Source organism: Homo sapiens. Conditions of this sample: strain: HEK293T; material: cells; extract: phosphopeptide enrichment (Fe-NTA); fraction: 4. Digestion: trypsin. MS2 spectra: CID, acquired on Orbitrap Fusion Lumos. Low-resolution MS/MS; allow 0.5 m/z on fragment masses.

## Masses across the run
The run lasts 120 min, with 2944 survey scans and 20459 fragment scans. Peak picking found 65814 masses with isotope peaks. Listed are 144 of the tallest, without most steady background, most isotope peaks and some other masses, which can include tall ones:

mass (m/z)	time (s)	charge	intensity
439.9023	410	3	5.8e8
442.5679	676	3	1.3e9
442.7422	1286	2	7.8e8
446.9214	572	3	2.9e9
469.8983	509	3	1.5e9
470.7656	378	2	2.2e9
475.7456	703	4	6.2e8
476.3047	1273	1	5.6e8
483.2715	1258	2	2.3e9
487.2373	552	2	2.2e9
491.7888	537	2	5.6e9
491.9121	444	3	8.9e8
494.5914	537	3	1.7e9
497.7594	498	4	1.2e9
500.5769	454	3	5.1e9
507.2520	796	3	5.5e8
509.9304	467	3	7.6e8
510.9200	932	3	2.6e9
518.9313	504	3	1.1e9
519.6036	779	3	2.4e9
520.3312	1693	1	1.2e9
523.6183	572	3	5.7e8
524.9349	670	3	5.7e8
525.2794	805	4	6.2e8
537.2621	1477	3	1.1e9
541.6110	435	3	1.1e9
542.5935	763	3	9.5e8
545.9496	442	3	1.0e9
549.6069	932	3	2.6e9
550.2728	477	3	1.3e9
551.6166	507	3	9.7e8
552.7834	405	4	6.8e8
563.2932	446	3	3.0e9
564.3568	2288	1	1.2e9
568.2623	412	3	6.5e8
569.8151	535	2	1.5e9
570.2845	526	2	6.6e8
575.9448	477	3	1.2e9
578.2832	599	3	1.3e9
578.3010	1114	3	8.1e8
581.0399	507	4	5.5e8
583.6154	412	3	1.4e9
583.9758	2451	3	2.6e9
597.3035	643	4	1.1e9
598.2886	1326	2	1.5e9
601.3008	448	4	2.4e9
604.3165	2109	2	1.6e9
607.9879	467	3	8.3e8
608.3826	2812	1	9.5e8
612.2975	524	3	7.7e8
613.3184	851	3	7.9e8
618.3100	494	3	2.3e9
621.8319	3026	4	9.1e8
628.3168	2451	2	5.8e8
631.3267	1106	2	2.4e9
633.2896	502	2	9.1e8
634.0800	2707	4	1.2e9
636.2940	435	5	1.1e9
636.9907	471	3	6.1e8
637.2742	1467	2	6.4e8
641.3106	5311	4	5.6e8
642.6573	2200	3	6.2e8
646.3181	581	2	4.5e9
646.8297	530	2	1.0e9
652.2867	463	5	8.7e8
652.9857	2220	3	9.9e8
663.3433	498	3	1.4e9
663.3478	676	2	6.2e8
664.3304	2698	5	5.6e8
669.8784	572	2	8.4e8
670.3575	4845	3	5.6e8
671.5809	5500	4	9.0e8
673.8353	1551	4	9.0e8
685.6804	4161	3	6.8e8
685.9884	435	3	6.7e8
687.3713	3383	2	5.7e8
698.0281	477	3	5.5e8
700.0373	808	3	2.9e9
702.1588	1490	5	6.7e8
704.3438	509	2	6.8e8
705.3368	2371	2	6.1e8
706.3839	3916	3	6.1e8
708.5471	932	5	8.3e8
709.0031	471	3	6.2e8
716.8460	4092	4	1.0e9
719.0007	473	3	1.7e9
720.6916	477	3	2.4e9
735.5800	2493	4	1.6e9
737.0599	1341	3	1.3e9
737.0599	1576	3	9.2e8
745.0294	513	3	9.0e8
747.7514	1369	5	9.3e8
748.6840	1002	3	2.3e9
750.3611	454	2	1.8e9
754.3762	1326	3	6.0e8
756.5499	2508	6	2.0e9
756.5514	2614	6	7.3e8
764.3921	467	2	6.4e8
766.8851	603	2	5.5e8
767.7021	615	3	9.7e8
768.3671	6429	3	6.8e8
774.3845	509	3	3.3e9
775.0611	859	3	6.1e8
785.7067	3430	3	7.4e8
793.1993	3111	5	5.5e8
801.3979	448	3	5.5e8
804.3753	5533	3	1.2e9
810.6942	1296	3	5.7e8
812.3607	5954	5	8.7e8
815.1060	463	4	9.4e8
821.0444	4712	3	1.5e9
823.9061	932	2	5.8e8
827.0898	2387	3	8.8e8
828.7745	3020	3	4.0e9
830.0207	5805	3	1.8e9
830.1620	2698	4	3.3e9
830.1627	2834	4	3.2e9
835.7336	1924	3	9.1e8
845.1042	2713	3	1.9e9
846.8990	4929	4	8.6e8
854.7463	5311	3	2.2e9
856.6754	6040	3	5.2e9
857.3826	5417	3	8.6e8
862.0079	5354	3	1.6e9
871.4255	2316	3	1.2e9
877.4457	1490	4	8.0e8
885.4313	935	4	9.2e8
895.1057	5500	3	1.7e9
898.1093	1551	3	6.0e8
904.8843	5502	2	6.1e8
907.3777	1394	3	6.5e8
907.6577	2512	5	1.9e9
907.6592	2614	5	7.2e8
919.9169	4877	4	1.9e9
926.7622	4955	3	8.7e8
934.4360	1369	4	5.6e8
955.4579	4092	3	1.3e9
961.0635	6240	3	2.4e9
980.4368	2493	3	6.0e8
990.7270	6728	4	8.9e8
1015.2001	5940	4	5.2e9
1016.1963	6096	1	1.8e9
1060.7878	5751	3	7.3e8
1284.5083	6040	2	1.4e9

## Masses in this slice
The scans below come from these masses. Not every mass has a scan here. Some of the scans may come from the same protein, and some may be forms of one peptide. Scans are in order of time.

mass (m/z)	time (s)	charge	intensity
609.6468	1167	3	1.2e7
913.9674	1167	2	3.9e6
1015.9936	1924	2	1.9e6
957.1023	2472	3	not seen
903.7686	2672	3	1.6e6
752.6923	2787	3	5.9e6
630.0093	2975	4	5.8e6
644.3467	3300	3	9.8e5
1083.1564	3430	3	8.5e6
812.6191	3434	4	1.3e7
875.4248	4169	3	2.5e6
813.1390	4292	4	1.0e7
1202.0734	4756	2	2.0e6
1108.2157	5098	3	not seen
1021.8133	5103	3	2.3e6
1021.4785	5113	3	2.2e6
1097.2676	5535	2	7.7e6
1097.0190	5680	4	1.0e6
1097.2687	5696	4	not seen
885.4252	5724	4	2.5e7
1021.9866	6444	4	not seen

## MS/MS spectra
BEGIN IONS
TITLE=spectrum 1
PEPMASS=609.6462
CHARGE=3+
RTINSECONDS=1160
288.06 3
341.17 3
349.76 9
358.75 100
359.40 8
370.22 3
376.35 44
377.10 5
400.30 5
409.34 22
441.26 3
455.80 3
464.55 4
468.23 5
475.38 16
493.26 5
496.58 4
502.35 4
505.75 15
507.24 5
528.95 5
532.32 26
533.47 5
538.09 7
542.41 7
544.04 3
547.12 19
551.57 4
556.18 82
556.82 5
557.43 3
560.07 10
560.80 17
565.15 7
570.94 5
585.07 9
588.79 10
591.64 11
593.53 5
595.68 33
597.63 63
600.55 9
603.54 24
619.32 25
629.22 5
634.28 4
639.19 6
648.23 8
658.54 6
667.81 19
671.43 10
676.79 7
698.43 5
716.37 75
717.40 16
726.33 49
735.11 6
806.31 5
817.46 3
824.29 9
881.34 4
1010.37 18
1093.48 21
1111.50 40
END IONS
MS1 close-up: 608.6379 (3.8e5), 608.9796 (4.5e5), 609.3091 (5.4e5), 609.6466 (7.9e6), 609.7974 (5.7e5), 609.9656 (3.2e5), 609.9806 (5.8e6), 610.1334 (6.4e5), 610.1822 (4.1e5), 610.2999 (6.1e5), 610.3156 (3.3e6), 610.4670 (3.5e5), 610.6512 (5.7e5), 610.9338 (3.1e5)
Possible sequences:
1. (+229.16)-AS(+79.97)PSTAGETPSGVK(+229.16), fairly confident
Ion assignments:
| m/z | ion |
|---|---|
| 358.75 | y5(2+) |
| 370.22 | b2-H3PO4 |
| 376.35 | y1 |
| 409.34 | y6(2+) |
| 441.26 | b7(2+) |
| 468.23 | b2 |
| 475.38 | y2 |
| 502.35 | y8(2+) |
| 505.75 | b8(2+) |
| 507.24 | b9-H3PO4(2+) |
| 532.32 | y3 |
| 533.47 | y3 isotope |
| 547.12 | b3-H2O or b9-H2O(2+) |
| 556.18 | b9(2+) |
| 565.15 | b3 |
| 588.79 | y10(2+) |
| 595.68 | b10-H2O(2+) |
| 619.32 | y4 |
| 634.28 | b4-H2O |
| 648.23 | b11(2+) |
| 667.81 | b12-H2O(2+) |
| 671.43 | y12-H2O(2+) |
| 676.79 | b12(2+) |
| 698.43 | y5-H2O |
| 716.37 | y5 |
| 717.40 | y5 isotope |
| 726.33 | b13(2+) or b6-H3PO4 |
| 806.31 | b6-H2O |
| 817.46 | y6 |
| 824.29 | b6 |
| 881.34 | b7 |
| 1010.37 | b8 |
| 1093.48 | b9-H2O |
| 1111.50 | b9 |

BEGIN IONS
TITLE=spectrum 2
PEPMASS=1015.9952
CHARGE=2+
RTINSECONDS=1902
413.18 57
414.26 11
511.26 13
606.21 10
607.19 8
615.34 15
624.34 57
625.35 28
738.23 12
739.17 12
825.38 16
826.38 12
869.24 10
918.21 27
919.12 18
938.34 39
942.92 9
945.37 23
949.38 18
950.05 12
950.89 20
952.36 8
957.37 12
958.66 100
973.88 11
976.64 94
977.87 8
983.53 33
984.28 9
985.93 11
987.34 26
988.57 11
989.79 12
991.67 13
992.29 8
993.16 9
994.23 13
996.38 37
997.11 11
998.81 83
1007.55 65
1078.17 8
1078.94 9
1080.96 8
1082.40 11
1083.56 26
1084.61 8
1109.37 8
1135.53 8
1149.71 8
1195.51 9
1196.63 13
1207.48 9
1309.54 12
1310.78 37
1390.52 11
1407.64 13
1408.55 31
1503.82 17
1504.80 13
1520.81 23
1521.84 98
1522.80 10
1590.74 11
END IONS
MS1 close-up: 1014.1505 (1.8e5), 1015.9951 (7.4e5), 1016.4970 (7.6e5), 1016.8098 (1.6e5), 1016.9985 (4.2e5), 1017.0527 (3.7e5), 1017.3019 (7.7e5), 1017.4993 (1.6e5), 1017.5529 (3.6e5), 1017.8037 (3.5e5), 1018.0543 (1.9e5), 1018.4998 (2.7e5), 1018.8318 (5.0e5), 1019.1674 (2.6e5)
Possible sequences:
1. (+229.16)-NS(+79.97)PNNISGISNPPGTPR, fairly confident
Ion assignments:
| m/z | ion |
|---|---|
| 413.18 | b2-H3PO4 or y8(2+) |
| 511.26 | b2 |
| 624.34 | y6 or b4-H3PO4 |
| 738.23 | y7 or b5-H3PO4 |
| 825.38 | y8 |
| 938.34 | y9 |
| 949.38 | b6 |
| 1082.40 | y11 |
| 1195.51 | b10-H3PO4 or y12 |
| 1309.54 | y13 or b11-H3PO4 |
| 1390.52 | b11-NH3 |
| 1407.64 | b11 |
| 1503.82 | b13-H3PO4 or y15-NH3 |
| 1520.81 | y15 |

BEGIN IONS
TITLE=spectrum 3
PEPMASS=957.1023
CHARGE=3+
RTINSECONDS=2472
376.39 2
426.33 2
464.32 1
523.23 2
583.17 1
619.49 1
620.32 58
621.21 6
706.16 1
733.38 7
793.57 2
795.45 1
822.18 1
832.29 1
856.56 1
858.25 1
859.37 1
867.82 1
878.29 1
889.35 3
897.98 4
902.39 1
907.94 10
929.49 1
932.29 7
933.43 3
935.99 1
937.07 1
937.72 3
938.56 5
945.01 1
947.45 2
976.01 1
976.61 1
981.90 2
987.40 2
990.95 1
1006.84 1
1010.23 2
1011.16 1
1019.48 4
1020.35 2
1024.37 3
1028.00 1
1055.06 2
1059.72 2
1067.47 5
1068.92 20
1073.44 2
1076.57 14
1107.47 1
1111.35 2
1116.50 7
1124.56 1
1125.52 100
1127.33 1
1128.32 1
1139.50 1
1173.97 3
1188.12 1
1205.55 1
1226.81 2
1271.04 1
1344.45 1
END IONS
Possible sequences:
1. (+229.16)-HAASYSSDS(+79.97)ENQGSYSGVIPPPPGR, doubtful
2. (+229.16)-HAASYS(+79.97)SDSENQGSYSGVIPPPPGR, doubtful
3. (+229.16)-HAASYSS(+79.97)DSENQGSYSGVIPPPPGR, doubtful
4. (+229.16)-HAASY(+79.97)SSDSENQGSYSGVIPPPPGR, doubtful
Same sequence; the site is what is uncertain.
Ion assignments, assuming the first:
| m/z | ion |
|---|---|
| 523.23 | y5 |
| 620.32 | y6 |
| 621.21 | y6 isotope |
| 733.38 | y7 |
| 889.35 | y9 |
| 933.43 | b7 |
| 938.56 | b15-H2O(2+) |
| 981.90 | b16-H2O(2+) |
| 1019.48 | b17(2+) |
| 1068.92 | b18(2+) |
| 1076.57 | b19-H3PO4(2+) |
| 1116.50 | b19-H2O(2+) |
| 1125.52 | b19(2+) |

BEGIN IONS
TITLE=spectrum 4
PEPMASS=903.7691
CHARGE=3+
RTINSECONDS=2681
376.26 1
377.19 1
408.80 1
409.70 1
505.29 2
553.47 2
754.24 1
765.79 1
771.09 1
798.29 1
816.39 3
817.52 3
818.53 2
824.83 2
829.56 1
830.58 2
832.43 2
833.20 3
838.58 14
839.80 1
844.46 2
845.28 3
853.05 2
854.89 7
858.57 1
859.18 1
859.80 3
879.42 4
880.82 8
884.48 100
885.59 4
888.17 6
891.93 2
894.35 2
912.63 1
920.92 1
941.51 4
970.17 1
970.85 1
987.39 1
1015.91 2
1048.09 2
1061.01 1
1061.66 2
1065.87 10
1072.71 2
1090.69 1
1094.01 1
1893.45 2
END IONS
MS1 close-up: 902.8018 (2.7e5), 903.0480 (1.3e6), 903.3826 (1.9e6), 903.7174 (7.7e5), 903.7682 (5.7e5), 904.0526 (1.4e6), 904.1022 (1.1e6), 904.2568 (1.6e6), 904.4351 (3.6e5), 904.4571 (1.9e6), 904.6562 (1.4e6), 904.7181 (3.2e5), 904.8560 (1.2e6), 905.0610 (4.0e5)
Possible sequences: unidentified

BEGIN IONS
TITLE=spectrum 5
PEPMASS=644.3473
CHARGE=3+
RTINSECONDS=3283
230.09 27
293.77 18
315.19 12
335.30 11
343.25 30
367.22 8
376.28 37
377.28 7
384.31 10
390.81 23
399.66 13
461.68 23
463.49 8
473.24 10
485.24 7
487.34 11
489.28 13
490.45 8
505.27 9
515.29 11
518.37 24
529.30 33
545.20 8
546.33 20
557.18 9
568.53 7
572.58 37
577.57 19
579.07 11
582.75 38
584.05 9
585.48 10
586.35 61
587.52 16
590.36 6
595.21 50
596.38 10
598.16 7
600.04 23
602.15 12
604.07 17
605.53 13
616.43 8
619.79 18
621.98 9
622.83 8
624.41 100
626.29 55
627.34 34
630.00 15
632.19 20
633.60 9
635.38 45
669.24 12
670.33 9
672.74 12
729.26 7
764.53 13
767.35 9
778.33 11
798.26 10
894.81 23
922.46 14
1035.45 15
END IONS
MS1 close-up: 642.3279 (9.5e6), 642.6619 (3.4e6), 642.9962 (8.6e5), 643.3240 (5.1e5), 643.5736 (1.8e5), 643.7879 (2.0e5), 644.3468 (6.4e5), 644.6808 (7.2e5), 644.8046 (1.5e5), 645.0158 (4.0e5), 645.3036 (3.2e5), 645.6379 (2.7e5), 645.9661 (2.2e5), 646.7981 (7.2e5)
Possible sequences:
1. (+229.16)-HPISEELET(+79.97)PIK(+229.16), confident
Ion assignments:
| m/z | ion |
|---|---|
| 367.22 | b1 |
| 376.28 | y1 |
| 377.28 | y1 isotope |
| 384.31 | y4(2+) |
| 461.68 | b6(2+) |
| 489.28 | y2 |
| 505.27 | y6(2+) |
| 518.37 | b7(2+) |
| 568.53 | y3-H2O |
| 577.57 | b3 |
| 582.75 | b8(2+) |
| 585.48 | y8-H3PO4(2+) |
| 586.35 | y3 |
| 587.52 | y3 isotope |
| 624.41 | b9-H3PO4(2+) |
| 729.26 | b11-H3PO4(2+) |
| 767.35 | y4 |
| 778.33 | b11(2+) |
| 922.46 | b6 |
| 1035.45 | b7 |

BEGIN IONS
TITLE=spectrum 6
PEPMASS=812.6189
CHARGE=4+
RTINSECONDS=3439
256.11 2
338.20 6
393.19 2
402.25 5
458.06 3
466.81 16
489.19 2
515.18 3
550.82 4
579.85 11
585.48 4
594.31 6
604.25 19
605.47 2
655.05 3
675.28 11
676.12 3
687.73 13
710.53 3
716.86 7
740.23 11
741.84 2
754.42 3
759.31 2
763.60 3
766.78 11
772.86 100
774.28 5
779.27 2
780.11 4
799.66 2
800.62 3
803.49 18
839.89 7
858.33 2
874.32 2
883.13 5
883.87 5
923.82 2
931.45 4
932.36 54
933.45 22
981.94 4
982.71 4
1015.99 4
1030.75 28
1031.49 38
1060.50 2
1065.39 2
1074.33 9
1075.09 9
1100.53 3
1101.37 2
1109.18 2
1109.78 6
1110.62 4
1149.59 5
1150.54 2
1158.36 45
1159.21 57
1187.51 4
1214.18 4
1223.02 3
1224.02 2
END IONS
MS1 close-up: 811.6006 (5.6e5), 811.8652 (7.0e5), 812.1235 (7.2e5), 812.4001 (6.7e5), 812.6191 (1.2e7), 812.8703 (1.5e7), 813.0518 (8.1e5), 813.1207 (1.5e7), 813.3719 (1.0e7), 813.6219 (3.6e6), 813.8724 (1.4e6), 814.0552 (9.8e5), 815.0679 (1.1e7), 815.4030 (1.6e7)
Possible sequences:
1. (+229.16)-TSADAQEPASPVVSPQQS(+79.97)PPTS(+79.97)PHTWR, tentative
2. (+229.16)-TSADAQEPASPVVS(+79.97)PQQSPPTS(+79.97)PHTWR, doubtful
3. (+229.16)-TSADAQEPASPVVSPQQS(+79.97)PPTSPHT(+79.97)WR, doubtful
4. (+229.16)-TSADAQEPASPVVS(+79.97)PQQSPPTSPHT(+79.97)WR, doubtful
Same sequence; the site is what is uncertain.
Ion assignments, assuming the first:
| m/z | ion |
|---|---|
| 466.81 | b7(2+) |
| 489.19 | b3 |
| 579.85 | y9(2+) |
| 604.25 | b4 |
| 675.28 | b5 |
| 676.12 | b5 isotope |
| 687.73 | y17(3+) |
| 740.23 | y19(3+) or y20-H3PO4(3+) |
| 741.84 | b13(2+) |
| 766.78 | y20-H2O(3+) |
| 772.86 | y20(3+) |
| 803.49 | b6 |
| 839.89 | y13(2+) |
| 932.36 | b7 |
| 933.45 | b7 isotope |
| 981.94 | y17-H3PO4(2+) |
| 1030.75 | y17(2+) |
| 1060.50 | y9-H3PO4 |
| 1074.33 | y18(2+) |
| 1100.53 | b9 |
| 1101.37 | b9 isotope |
| 1158.36 | y9 or y20(2+) |
| 1187.51 | b10 |
| 1223.02 | y21(2+) |

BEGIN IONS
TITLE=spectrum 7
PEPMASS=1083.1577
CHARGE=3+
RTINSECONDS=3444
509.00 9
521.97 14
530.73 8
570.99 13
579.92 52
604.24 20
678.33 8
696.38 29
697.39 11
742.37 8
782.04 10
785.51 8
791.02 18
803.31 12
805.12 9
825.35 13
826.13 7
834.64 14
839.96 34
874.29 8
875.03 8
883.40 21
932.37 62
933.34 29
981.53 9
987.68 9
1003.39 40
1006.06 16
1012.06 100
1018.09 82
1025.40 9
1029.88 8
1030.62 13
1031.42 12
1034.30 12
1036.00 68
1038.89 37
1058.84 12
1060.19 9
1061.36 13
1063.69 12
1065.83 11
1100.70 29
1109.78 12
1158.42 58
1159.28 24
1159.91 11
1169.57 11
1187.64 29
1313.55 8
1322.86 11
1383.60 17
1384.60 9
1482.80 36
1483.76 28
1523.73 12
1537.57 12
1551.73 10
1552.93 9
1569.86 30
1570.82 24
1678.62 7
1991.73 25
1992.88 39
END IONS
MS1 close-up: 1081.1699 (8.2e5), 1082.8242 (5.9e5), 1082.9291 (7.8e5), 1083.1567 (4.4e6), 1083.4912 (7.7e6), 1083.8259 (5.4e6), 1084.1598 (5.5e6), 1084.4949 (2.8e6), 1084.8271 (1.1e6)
Possible sequences:
1. (+229.16)-TSADAQEPASPVVSPQQS(+79.97)PPTS(+79.97)PHTWR, leaning
2. (+229.16)-TSADAQEPASPVVSPQQS(+79.97)PPT(+79.97)SPHTWR, doubtful
3. (+229.16)-TSADAQEPASPVVSPQQSPPT(+79.97)S(+79.97)PHTWR, doubtful
Same sequence; the site is what is uncertain.
Ion assignments, assuming the first:
| m/z | ion |
|---|---|
| 530.73 | y9-H3PO4(2+) |
| 579.92 | y9(2+) |
| 604.24 | b4 |
| 678.33 | y5-H2O or y11-H3PO4(2+) |
| 696.38 | y5 |
| 697.39 | y5 isotope |
| 791.02 | y13-H3PO4(2+) |
| 803.31 | b6 |
| 839.96 | y13(2+) |
| 883.40 | y14(2+) |
| 932.37 | b7 |
| 933.34 | b7 isotope |
| 1061.36 | y8 |
| 1100.70 | b9 |
| 1109.78 | y20-H3PO4(2+) or y19(2+) |
| 1158.42 | y9 or y20(2+) |
| 1169.57 | b10-H2O |
| 1187.64 | b10 |
| 1313.55 | y23-H2O(2+) |
| 1322.86 | y23(2+) |
| 1383.60 | b12 |
| 1384.60 | b12 isotope |
| 1482.80 | b13 |
| 1537.57 | b26(2+) |
| 1551.73 | b14-H2O |
| 1552.93 | b14-H2O isotope |
| 1569.86 | b14 |
| 1570.82 | b14 isotope |
| 1678.62 | y13 |

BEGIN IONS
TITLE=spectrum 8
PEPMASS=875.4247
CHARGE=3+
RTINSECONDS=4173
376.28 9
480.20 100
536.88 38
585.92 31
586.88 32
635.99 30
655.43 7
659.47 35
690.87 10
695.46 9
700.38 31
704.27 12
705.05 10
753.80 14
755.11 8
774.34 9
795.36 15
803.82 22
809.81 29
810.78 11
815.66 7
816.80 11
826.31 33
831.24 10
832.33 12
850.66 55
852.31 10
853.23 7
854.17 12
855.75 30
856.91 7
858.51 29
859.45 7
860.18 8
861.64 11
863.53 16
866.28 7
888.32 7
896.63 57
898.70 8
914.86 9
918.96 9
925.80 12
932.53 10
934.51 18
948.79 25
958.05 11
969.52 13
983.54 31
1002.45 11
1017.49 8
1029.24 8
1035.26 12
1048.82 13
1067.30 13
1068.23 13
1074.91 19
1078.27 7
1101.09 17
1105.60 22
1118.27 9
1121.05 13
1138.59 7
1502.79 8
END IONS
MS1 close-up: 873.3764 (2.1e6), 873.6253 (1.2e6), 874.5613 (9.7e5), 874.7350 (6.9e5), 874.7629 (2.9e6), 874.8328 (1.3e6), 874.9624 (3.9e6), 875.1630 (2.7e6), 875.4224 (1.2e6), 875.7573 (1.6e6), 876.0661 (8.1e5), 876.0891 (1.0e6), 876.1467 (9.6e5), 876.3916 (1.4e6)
Possible sequences:
1. (+229.16)-AVS(+79.97)MHEVNTEVTENDPVSK(+229.16), leaning
2. (+229.16)-AVSMHEVNT(+79.97)EVTENDPVSK(+229.16), doubtful
Same sequence; the site is what is uncertain.
Ion assignments, assuming the first:
| m/z | ion |
|---|---|
| 376.28 | y1 |
| 655.43 | b10-H3PO4(2+) |
| 659.47 | y4 |
| 695.46 | b10-H2O(2+) |
| 704.27 | b10(2+) |
| 753.80 | b11(2+) |
| 774.34 | y5 |
| 795.36 | b12-H2O(2+) |
| 831.24 | y13(2+) |
| 866.28 | b6-H3PO4 |
| 888.32 | y6 |
| 925.80 | b14(2+) |
| 934.51 | b15-H3PO4(2+) |
| 983.54 | b15(2+) |
| 1017.49 | y7 |

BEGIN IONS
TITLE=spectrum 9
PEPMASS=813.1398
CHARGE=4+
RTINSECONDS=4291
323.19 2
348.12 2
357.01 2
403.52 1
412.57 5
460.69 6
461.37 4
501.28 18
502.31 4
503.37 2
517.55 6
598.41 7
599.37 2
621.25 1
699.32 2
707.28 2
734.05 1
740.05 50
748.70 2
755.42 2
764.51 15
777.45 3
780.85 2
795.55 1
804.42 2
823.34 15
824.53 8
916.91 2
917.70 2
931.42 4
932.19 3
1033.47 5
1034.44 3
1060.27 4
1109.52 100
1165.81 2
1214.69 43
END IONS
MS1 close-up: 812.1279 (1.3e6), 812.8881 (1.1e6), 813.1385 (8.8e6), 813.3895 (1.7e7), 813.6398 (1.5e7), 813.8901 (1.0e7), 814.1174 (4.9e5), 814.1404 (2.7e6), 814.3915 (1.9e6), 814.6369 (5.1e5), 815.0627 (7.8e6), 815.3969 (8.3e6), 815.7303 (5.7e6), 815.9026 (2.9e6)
Possible sequences:
1. (+229.16)-VGDPPQPLPEEPMEVQGAERAS(+79.97)PEPQR, fairly confident
Ion assignments:
| m/z | ion |
|---|---|
| 460.69 | b7(2+) |
| 501.28 | b3 |
| 502.31 | b3 isotope |
| 598.41 | b4 |
| 599.37 | b4 isotope |
| 740.05 | y19(3+) |
| 823.34 | b6 |
| 824.53 | b6 isotope |
| 931.42 | y16(2+) |
| 1033.47 | b8 |
| 1034.44 | b8 isotope |

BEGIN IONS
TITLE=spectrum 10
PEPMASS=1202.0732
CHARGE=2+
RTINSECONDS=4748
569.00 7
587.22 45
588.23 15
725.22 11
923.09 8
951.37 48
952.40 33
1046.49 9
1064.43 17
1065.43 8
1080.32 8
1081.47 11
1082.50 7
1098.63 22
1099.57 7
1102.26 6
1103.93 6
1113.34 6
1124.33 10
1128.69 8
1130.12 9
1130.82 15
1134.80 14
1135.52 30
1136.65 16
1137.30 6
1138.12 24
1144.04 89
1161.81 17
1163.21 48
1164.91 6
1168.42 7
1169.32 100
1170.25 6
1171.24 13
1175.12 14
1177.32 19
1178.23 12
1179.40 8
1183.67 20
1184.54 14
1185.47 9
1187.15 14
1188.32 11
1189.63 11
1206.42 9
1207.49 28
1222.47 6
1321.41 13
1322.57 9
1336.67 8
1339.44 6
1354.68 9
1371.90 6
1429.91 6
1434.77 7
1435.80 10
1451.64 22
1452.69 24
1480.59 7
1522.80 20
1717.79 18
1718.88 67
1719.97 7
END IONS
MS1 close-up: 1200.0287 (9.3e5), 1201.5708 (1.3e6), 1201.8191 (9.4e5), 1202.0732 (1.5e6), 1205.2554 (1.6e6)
Possible sequences:
1. (+229.16)-N(+0.98)SSS(+79.97)PVSLDAALPESSNVYR, tentative
2. (+229.16)-NSSS(+79.97)PVSLDAALPESSNVYR selected as M+1, doubtful
3. (+229.16)-NSS(+79.97)SPVSLDAALPESSNVYR selected as M+1, doubtful
4. (+229.16)-NS(+79.97)SSPVSLDAALPESSNVYR selected as M+1, doubtful
Ion assignments, assuming the first:
| m/z | ion |
|---|---|
| 725.22 | y6 |
| 951.37 | y8 |
| 952.40 | y8 isotope |
| 1046.49 | y9-H2O |
| 1064.43 | y9 or b8-H2O |
| 1135.52 | y10 |
| 1136.65 | y10 isotope |
| 1206.42 | y11 |
| 1339.44 | b11 |
| 1354.68 | b12-H3PO4 |
| 1451.64 | b13-H3PO4 |
| 1452.69 | b12 |
| 1717.79 | y16 |

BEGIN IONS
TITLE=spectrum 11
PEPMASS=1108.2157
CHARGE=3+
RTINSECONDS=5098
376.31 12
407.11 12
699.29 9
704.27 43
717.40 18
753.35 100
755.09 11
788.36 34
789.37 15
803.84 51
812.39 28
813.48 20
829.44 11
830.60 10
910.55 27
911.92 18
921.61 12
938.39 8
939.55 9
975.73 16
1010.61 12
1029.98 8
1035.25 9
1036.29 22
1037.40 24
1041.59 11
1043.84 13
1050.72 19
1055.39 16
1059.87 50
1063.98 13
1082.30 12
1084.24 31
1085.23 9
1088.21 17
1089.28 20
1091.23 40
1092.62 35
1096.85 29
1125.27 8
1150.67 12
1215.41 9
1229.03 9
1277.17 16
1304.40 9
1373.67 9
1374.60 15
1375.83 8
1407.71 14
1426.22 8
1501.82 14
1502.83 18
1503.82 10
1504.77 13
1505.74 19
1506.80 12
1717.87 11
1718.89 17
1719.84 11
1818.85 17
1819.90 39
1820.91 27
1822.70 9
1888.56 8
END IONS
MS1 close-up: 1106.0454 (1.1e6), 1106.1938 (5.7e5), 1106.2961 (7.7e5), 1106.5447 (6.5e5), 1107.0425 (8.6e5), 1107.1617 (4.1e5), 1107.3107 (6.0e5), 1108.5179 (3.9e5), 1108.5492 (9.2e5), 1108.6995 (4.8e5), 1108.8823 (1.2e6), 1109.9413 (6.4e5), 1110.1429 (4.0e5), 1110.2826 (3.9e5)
Possible sequences:
1. (+229.16)-SVISTPSTEEIQSETPGDAQGS(+79.97)PPELK(+229.16), fairly confident
Ion assignments:
| m/z | ion |
|---|---|
| 376.31 | y1 |
| 699.29 | b5-H2O |
| 704.27 | y11(2+) or y12-H3PO4(2+) |
| 717.40 | b5 |
| 753.35 | y12(2+) |
| 803.84 | y13(2+) |
| 812.39 | y5 |
| 911.92 | y15(2+) |
| 938.39 | y7-H3PO4 |
| 975.73 | y16(2+) |
| 1036.29 | y7 |
| 1096.85 | y18(2+) |
| 1304.40 | b24-H3PO4(2+) or b23(2+) |
| 1373.67 | b11 |
| 1407.71 | y11 |
| 1501.82 | b12 |
| 1504.77 | y12 |
| 1717.87 | b14 |
| 1818.85 | b15 |

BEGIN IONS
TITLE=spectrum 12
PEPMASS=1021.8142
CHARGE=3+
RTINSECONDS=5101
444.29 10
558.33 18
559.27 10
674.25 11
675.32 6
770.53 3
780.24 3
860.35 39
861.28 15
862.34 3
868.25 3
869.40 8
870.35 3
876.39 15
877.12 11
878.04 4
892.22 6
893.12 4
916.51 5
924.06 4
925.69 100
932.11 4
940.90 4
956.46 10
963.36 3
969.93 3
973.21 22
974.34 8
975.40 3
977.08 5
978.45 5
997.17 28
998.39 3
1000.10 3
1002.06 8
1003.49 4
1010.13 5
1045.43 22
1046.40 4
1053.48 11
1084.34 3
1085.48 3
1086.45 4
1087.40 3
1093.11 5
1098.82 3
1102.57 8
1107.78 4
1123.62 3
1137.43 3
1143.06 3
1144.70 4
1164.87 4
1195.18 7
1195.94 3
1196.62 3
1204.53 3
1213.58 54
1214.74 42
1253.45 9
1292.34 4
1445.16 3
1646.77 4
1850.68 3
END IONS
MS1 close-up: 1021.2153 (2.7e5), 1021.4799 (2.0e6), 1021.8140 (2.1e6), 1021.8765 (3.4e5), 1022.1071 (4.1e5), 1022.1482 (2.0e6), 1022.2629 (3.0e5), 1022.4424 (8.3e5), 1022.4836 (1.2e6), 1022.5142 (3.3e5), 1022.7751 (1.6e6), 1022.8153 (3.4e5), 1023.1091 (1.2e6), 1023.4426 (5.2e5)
Possible sequences:
1. (+229.16)-QTVPDVNTEPS(+79.97)QNEQIIWDDPTAR selected as M+1, tentative
2. (+229.16)-QTVPDVNTEPS(+79.97)QN(+0.98)EQIIWDDPTAR, doubtful
3. (+229.16)-QTVPDVNTEPS(+79.97)Q(+0.98)NEQIIWDDPTAR, doubtful
Deamidation and a 13C precursor both add about 1 Da.
Ion assignments, assuming the first:
| m/z | ion |
|---|---|
| 444.29 | y4 |
| 558.33 | b3 |
| 559.27 | y5 |
| 674.25 | y6 |
| 675.32 | y6 isotope |
| 770.53 | b5 |
| 860.35 | y7 |
| 861.28 | y7 isotope |
| 869.40 | b6 |
| 870.35 | b6 isotope |
| 876.39 | y15-H3PO4(2+) or b14-H3PO4(2+) |
| 877.12 | y14(2+) |
| 925.69 | y15(2+) |
| 940.90 | y16-H3PO4(2+) |
| 956.46 | y8-NH3 |
| 1045.43 | b16(2+) |
| 1053.48 | b17-H3PO4(2+) |
| 1086.45 | y9 |
| 1087.40 | y9 isotope |
| 1093.11 | b17-H2O(2+) |
| 1195.18 | b18(2+) |
| 1213.58 | b9 |
| 1214.74 | b9 isotope |
| 1253.45 | y21(2+) or y22-H3PO4(2+) |

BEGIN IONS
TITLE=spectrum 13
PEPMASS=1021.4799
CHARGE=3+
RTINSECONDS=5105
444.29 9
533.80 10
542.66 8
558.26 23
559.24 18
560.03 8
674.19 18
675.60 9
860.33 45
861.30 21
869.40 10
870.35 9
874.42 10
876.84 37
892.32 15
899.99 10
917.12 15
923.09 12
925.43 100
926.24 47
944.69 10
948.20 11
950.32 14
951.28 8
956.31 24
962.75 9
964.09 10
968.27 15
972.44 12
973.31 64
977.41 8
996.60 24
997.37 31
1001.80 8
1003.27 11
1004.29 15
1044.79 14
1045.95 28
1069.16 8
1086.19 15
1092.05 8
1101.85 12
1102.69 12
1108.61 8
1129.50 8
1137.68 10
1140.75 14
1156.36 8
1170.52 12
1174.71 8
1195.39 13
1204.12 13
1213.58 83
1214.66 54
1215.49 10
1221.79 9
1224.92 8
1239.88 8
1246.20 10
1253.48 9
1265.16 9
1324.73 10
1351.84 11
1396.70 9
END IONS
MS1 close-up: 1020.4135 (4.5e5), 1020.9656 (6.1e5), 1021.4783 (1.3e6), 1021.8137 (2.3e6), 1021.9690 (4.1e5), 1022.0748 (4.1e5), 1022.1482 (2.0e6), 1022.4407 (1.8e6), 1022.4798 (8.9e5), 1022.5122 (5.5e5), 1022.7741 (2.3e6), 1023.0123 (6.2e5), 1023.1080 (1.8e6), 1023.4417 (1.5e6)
Possible sequences:
1. (+229.16)-QTVPDVNTEPS(+79.97)QNEQIIWDDPTAR, fairly confident
Ion assignments:
| m/z | ion |
|---|---|
| 444.29 | y4 |
| 558.26 | b3 |
| 559.24 | y5 |
| 674.19 | y6 |
| 860.33 | y7 |
| 861.30 | y7 isotope |
| 869.40 | b6 |
| 876.84 | y14(2+) |
| 925.43 | y15(2+) |
| 973.31 | y8 |
| 996.60 | b16-H3PO4(2+) |
| 1045.95 | b16(2+) |
| 1213.58 | b9 |
| 1214.66 | b9 isotope |
| 1253.48 | y21(2+) or y22-H3PO4(2+) |

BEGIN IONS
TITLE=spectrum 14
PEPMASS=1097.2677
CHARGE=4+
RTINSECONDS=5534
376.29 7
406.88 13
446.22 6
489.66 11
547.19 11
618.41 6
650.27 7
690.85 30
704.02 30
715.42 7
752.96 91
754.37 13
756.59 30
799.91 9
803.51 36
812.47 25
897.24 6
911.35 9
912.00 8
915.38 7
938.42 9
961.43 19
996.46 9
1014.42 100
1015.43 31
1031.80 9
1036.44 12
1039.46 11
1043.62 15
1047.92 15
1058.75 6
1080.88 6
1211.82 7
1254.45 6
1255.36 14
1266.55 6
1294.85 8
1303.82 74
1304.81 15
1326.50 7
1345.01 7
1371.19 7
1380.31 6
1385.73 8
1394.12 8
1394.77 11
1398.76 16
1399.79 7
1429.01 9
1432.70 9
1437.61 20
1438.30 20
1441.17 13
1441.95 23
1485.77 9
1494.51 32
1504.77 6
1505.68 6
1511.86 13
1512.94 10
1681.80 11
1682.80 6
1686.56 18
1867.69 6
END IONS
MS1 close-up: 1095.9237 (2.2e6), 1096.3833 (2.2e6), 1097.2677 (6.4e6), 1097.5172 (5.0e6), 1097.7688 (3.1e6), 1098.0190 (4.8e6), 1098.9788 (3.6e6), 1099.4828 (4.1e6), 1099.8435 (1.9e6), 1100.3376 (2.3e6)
Possible sequences:
1. (+229.16)-TDTPPSSVPTSVIST(+79.97)PSTEEIQSETPGDAQGS(+79.97)PPELK(+229.16) selected as M+1, tentative
2. (+229.16)-TDTPPSSVPTSVISTPS(+79.97)TEEIQSETPGDAQGS(+79.97)PPELK(+229.16) selected as M+1, doubtful
3. (+229.16)-TDTPPSSVPTSVISTPST(+79.97)EEIQSETPGDAQGS(+79.97)PPELK(+229.16) selected as M+1, doubtful
4. (+229.16)-TDTPPSSVPTSVISTPSTEEIQS(+79.97)ETPGDAQGS(+79.97)PPELK(+229.16) selected as M+1, doubtful
Same sequence; the site is what is uncertain.
Ion assignments, assuming the first:
| m/z | ion |
|---|---|
| 376.29 | y1 |
| 406.88 | y5(2+) |
| 446.22 | b2 |
| 547.19 | b3 |
| 618.41 | y3 |
| 650.27 | b11(2+) |
| 704.02 | y12-H3PO4(2+) |
| 715.42 | y4 |
| 752.96 | y12(2+) |
| 754.37 | y13-H3PO4(2+) |
| 756.59 | b13(2+) |
| 799.91 | b14(2+) |
| 803.51 | y13(2+) |
| 812.47 | y5 |
| 911.35 | y15(2+) |
| 915.38 | b7 |
| 938.42 | y7-H3PO4 |
| 961.43 | y6-H2O |
| 996.46 | b8-H2O |
| 1014.42 | b8 |
| 1015.43 | b8 isotope |
| 1036.44 | y7 |
| 1211.82 | y20(2+) |
| 1254.45 | y22-H3PO4(2+) |
| 1255.36 | y21(2+) |
| 1294.85 | y22-H2O(2+) |
| 1303.82 | y22(2+) |
| 1326.50 | b23(2+) |
| 1345.01 | y23-H3PO4(2+) |
| 1394.12 | y23(2+) |
| 1398.76 | b12 |
| 1399.79 | b12 isotope |
| 1437.61 | y24(2+) |
| 1441.17 | b25(2+) or b26-H3PO4(2+) |
| 1494.51 | y25(2+) |
| 1504.77 | y12 |
| 1505.68 | y12 isotope |
| 1511.86 | b13 |
| 1512.94 | b13 isotope |
| 1681.80 | b15-H3PO4 |
| 1682.80 | b15-H3PO4 isotope |
| 1686.56 | y29(2+) |

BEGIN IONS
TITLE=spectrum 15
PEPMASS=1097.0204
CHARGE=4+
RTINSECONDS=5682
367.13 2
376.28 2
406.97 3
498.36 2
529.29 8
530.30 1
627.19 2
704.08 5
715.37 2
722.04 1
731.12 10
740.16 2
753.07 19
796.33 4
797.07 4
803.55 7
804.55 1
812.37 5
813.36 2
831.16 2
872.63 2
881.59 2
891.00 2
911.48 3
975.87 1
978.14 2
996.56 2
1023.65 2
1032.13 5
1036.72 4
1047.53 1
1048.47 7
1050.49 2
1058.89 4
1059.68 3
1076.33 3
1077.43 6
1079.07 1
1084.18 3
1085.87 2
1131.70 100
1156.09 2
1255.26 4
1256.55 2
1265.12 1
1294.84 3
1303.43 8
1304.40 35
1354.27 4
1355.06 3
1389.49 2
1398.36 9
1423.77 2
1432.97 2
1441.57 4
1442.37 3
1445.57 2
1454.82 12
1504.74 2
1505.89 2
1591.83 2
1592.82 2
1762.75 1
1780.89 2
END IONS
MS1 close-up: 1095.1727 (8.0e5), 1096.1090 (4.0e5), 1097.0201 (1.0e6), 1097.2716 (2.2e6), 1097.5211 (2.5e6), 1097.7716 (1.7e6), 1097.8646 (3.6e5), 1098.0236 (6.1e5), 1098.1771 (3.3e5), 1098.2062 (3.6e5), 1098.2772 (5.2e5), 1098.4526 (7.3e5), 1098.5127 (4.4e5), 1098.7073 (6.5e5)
Against scan 11, the neutral mass is about 1062.43 Da heavier. Recurring here: that scan's y5, y7, y12, y12(2+) and y15(2+).
Possible sequences:
1. (+229.16)-TDT(+79.97)PPSSVPTSVISTPSTEEIQSETPGDAQGS(+79.97)PPELK(+229.16), leaning
2. (+229.16)-T(+79.97)DTPPSSVPTSVISTPSTEEIQSETPGDAQGS(+79.97)PPELK(+229.16), doubtful
3. (+229.16)-TDTPPS(+79.97)SVPTSVISTPSTEEIQSETPGDAQGS(+79.97)PPELK(+229.16), doubtful
Same sequence; the site is what is uncertain.
Ion assignments, assuming the first:
| m/z | ion |
|---|---|
| 406.97 | y5(2+) |
| 529.29 | b3-H3PO4 |
| 530.30 | b3-H3PO4 isotope |
| 627.19 | b3 |
| 704.08 | y12-H3PO4(2+) |
| 731.12 | b12-H2O(2+) |
| 753.07 | y12(2+) |
| 812.37 | y5 |
| 813.36 | y5 isotope |
| 881.59 | y6-H3PO4 |
| 911.48 | y15(2+) |
| 996.56 | b8-H3PO4 |
| 1032.13 | y17(2+) |
| 1036.72 | y7 |
| 1048.47 | b19-H3PO4(2+) |
| 1294.84 | y22-H2O(2+) |
| 1354.27 | y23(2+) |
| 1504.74 | y12 |
| 1505.89 | y12 isotope |
| 1591.83 | b13 |
| 1592.82 | b13 isotope |

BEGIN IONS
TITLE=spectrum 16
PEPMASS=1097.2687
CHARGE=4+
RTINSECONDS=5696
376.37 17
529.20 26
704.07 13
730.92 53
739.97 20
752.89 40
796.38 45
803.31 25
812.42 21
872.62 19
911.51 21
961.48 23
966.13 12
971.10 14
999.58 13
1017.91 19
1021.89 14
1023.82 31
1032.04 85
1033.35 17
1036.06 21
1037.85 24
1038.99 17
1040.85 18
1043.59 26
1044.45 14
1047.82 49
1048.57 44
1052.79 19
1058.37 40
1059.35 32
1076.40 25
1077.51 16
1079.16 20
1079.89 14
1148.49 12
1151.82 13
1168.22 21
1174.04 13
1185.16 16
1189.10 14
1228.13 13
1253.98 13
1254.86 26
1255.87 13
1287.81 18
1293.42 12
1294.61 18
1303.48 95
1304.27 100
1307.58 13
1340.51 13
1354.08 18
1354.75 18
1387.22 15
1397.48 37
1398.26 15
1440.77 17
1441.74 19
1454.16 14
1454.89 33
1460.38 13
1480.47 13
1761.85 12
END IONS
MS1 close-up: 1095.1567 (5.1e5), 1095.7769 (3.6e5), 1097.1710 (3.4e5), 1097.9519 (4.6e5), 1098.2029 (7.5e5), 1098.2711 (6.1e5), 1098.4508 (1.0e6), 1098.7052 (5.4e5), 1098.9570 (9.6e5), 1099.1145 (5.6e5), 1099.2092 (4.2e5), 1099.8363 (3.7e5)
Possible sequences:
1. (+229.16)-TDT(+79.97)PPSSVPTSVISTPSTEEIQSETPGDAQGS(+79.97)PPELK(+229.16) selected as M+1, tentative
2. (+229.16)-T(+79.97)DTPPSSVPTSVISTPSTEEIQSETPGDAQGS(+79.97)PPELK(+229.16) selected as M+1, doubtful
3. (+229.16)-TDTPPS(+79.97)SVPTSVISTPSTEEIQSETPGDAQGS(+79.97)PPELK(+229.16) selected as M+1, doubtful
Same sequence; the site is what is uncertain.
Ion assignments, assuming the first:
| m/z | ion |
|---|---|
| 376.37 | y1 |
| 529.20 | b3-H3PO4 |
| 752.89 | y12(2+) |
| 796.38 | b13(2+) |
| 803.31 | b5-H2O or y13(2+) |
| 812.42 | y5 |
| 911.51 | y15(2+) |
| 961.48 | y6-H2O |
| 1032.04 | y17(2+) |
| 1033.35 | b18(2+) |
| 1047.82 | y18-H3PO4(2+) |
| 1076.40 | b8-H2O |
| 1077.51 | b8-H2O isotope |
| 1254.86 | y22-H3PO4(2+) or y21(2+) |
| 1294.61 | y22-H2O(2+) |
| 1303.48 | y22(2+) |
| 1354.08 | y23(2+) |
| 1397.48 | y24(2+) |
| 1440.77 | b26-H3PO4(2+) |
| 1454.16 | y25(2+) |
| 1761.85 | b15-H2O |

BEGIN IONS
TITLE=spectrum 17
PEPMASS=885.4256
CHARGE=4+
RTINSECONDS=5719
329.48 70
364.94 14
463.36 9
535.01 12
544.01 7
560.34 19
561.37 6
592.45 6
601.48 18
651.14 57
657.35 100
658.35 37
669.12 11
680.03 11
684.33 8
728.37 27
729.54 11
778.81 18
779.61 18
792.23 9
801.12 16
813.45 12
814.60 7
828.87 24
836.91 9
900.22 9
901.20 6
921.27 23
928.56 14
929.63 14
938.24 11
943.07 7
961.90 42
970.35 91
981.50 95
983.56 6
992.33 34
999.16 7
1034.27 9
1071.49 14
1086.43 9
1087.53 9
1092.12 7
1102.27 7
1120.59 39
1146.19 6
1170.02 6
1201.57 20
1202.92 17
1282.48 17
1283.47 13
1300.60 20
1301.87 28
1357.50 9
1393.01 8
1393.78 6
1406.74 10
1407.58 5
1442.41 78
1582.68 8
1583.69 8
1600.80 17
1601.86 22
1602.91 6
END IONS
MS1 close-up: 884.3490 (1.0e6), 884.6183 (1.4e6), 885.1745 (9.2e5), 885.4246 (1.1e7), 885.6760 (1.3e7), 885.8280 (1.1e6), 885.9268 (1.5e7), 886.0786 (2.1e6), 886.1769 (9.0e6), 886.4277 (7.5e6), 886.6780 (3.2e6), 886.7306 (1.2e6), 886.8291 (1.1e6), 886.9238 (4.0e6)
Possible sequences:
1. (+229.16)-LIDLEDSADVGDQPGEVGYSGS(+79.97)PAEAPPSK(+229.16), leaning
2. (+229.16)-LIDLEDSADVGDQPGEVGYS(+79.97)GSPAEAPPSK(+229.16), doubtful
Same sequence; the site is what is uncertain.
Ion assignments, assuming the first:
| m/z | ion |
|---|---|
| 329.48 | y4(2+) |
| 364.94 | y5(2+) |
| 463.36 | y2 |
| 560.34 | y3 |
| 561.37 | y3 isotope |
| 601.48 | b9(2+) |
| 657.35 | y4 |
| 658.35 | y4 isotope |
| 684.33 | b4 |
| 728.37 | y5 |
| 729.54 | y5 isotope |
| 778.81 | y13(2+) |
| 813.45 | b5 |
| 814.60 | b5 isotope |
| 921.27 | y16(2+) or y17-H3PO4(2+) |
| 928.56 | y7 or b6 |
| 970.35 | y17(2+) |
| 992.33 | b17(2+) |
| 1034.27 | y18(2+) |
| 1086.43 | b8 |
| 1102.27 | b19(2+) |
| 1170.02 | y21(2+) |
| 1201.57 | b9 |
| 1300.60 | b10 |
| 1582.68 | b29(2+) or b13-H2O |
| 1600.80 | b13 |

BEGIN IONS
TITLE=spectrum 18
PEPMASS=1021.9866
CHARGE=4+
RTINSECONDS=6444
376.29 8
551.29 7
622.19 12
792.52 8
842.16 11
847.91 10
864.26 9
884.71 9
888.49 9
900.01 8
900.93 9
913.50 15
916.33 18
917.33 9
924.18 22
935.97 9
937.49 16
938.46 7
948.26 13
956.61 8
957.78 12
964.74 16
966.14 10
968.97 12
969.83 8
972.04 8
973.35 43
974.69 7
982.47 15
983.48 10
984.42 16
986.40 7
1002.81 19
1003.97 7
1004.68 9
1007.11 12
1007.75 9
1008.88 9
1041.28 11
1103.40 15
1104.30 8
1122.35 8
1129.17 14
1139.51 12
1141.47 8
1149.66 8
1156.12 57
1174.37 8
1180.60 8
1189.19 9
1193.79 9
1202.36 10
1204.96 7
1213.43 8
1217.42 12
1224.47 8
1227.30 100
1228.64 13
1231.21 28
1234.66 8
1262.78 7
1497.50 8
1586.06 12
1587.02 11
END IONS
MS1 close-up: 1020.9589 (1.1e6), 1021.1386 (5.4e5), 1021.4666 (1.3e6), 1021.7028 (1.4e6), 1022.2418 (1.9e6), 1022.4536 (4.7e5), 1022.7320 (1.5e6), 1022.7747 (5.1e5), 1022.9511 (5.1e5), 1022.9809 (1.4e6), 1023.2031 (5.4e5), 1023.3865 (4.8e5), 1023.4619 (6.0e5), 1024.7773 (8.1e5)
Possible sequences: no peptide assigned

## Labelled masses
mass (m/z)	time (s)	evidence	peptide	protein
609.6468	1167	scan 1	(+229.16)-AS(+79.97)PSTAGETPSGVK(+229.16)	EIF2B4
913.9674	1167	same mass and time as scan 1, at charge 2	(+229.16)-AS(+79.97)PSTAGETPSGVK(+229.16)	EIF2B4
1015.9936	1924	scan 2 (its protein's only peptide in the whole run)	(+229.16)-NS(+79.97)PNNISGISNPPGTPR	SSBP3 (rests on one peptide)
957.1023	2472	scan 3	(+229.16)-HAASYSSDS(+79.97)ENQGSYSGVIPPPPGR (site uncertain)	REPS1
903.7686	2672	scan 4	unknown	-
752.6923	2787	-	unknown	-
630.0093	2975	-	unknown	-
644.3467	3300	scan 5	(+229.16)-HPISEELET(+79.97)PIK(+229.16)	TOPBP1
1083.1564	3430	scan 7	(+229.16)-TSADAQEPASPVVSPQQS(+79.97)PPTS(+79.97)PHTWR (site uncertain)	REPS1
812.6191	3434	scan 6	(+229.16)-TSADAQEPASPVVSPQQS(+79.97)PPTS(+79.97)PHTWR (site uncertain)	REPS1
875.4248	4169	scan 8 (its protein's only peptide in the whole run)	(+229.16)-AVS(+79.97)MHEVNTEVTENDPVSK(+229.16) (site uncertain)	SLC8A1 (rests on one peptide)
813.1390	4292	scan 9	(+229.16)-VGDPPQPLPEEPMEVQGAERAS(+79.97)PEPQR	BAG6
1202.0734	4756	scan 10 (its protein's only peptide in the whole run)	(+229.16)-N(+0.98)SSS(+79.97)PVSLDAALPESSNVYR (modification uncertain)	USP54 (rests on one peptide)
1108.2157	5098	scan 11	(+229.16)-SVISTPSTEEIQSETPGDAQGS(+79.97)PPELK(+229.16)	CHAF1B
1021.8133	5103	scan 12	(+229.16)-QTVPDVNTEPS(+79.97)QNEQIIWDDPTAR selected as M+1 (uncertain)	TOPBP1
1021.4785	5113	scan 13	(+229.16)-QTVPDVNTEPS(+79.97)QNEQIIWDDPTAR	TOPBP1
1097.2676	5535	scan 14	(+229.16)-TDTPPSSVPTSVIST(+79.97)PSTEEIQSETPGDAQGS(+79.97)PPELK(+229.16) selected as M+1 (site uncertain)	CHAF1B
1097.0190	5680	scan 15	(+229.16)-TDT(+79.97)PPSSVPTSVISTPSTEEIQSETPGDAQGS(+79.97)PPELK(+229.16) (site uncertain)	CHAF1B
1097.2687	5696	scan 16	(+229.16)-TDT(+79.97)PPSSVPTSVISTPSTEEIQSETPGDAQGS(+79.97)PPELK(+229.16) selected as M+1 (uncertain)	CHAF1B, if the peptide is right
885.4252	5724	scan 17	(+229.16)-LIDLEDSADVGDQPGEVGYSGS(+79.97)PAEAPPSK(+229.16) (site uncertain)	REPS1
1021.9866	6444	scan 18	unknown	-

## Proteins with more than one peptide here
- Scans 3, 6, 7 and 17: 3 peptides of RalBP1-associated Eps domain-containing protein 1 (REPS1, Q96D71). These scans cover residues 112-136, 153-179 and 371-400 of its 796 residues.
- Scans 5, 12 and 13: 2 peptides of DNA topoisomerase 2-binding protein 1 (TOPBP1, Q92547). These scans cover residues 1128-1151 and 1213-1224 of its 1522 residues.
- Scans 11, 14 and 15: 2 peptides of Chromatin assembly factor 1 subunit B (CHAF1B, Q13112). These scans cover residues 507-543 of its 559 residues. Scan 16 may belong here too.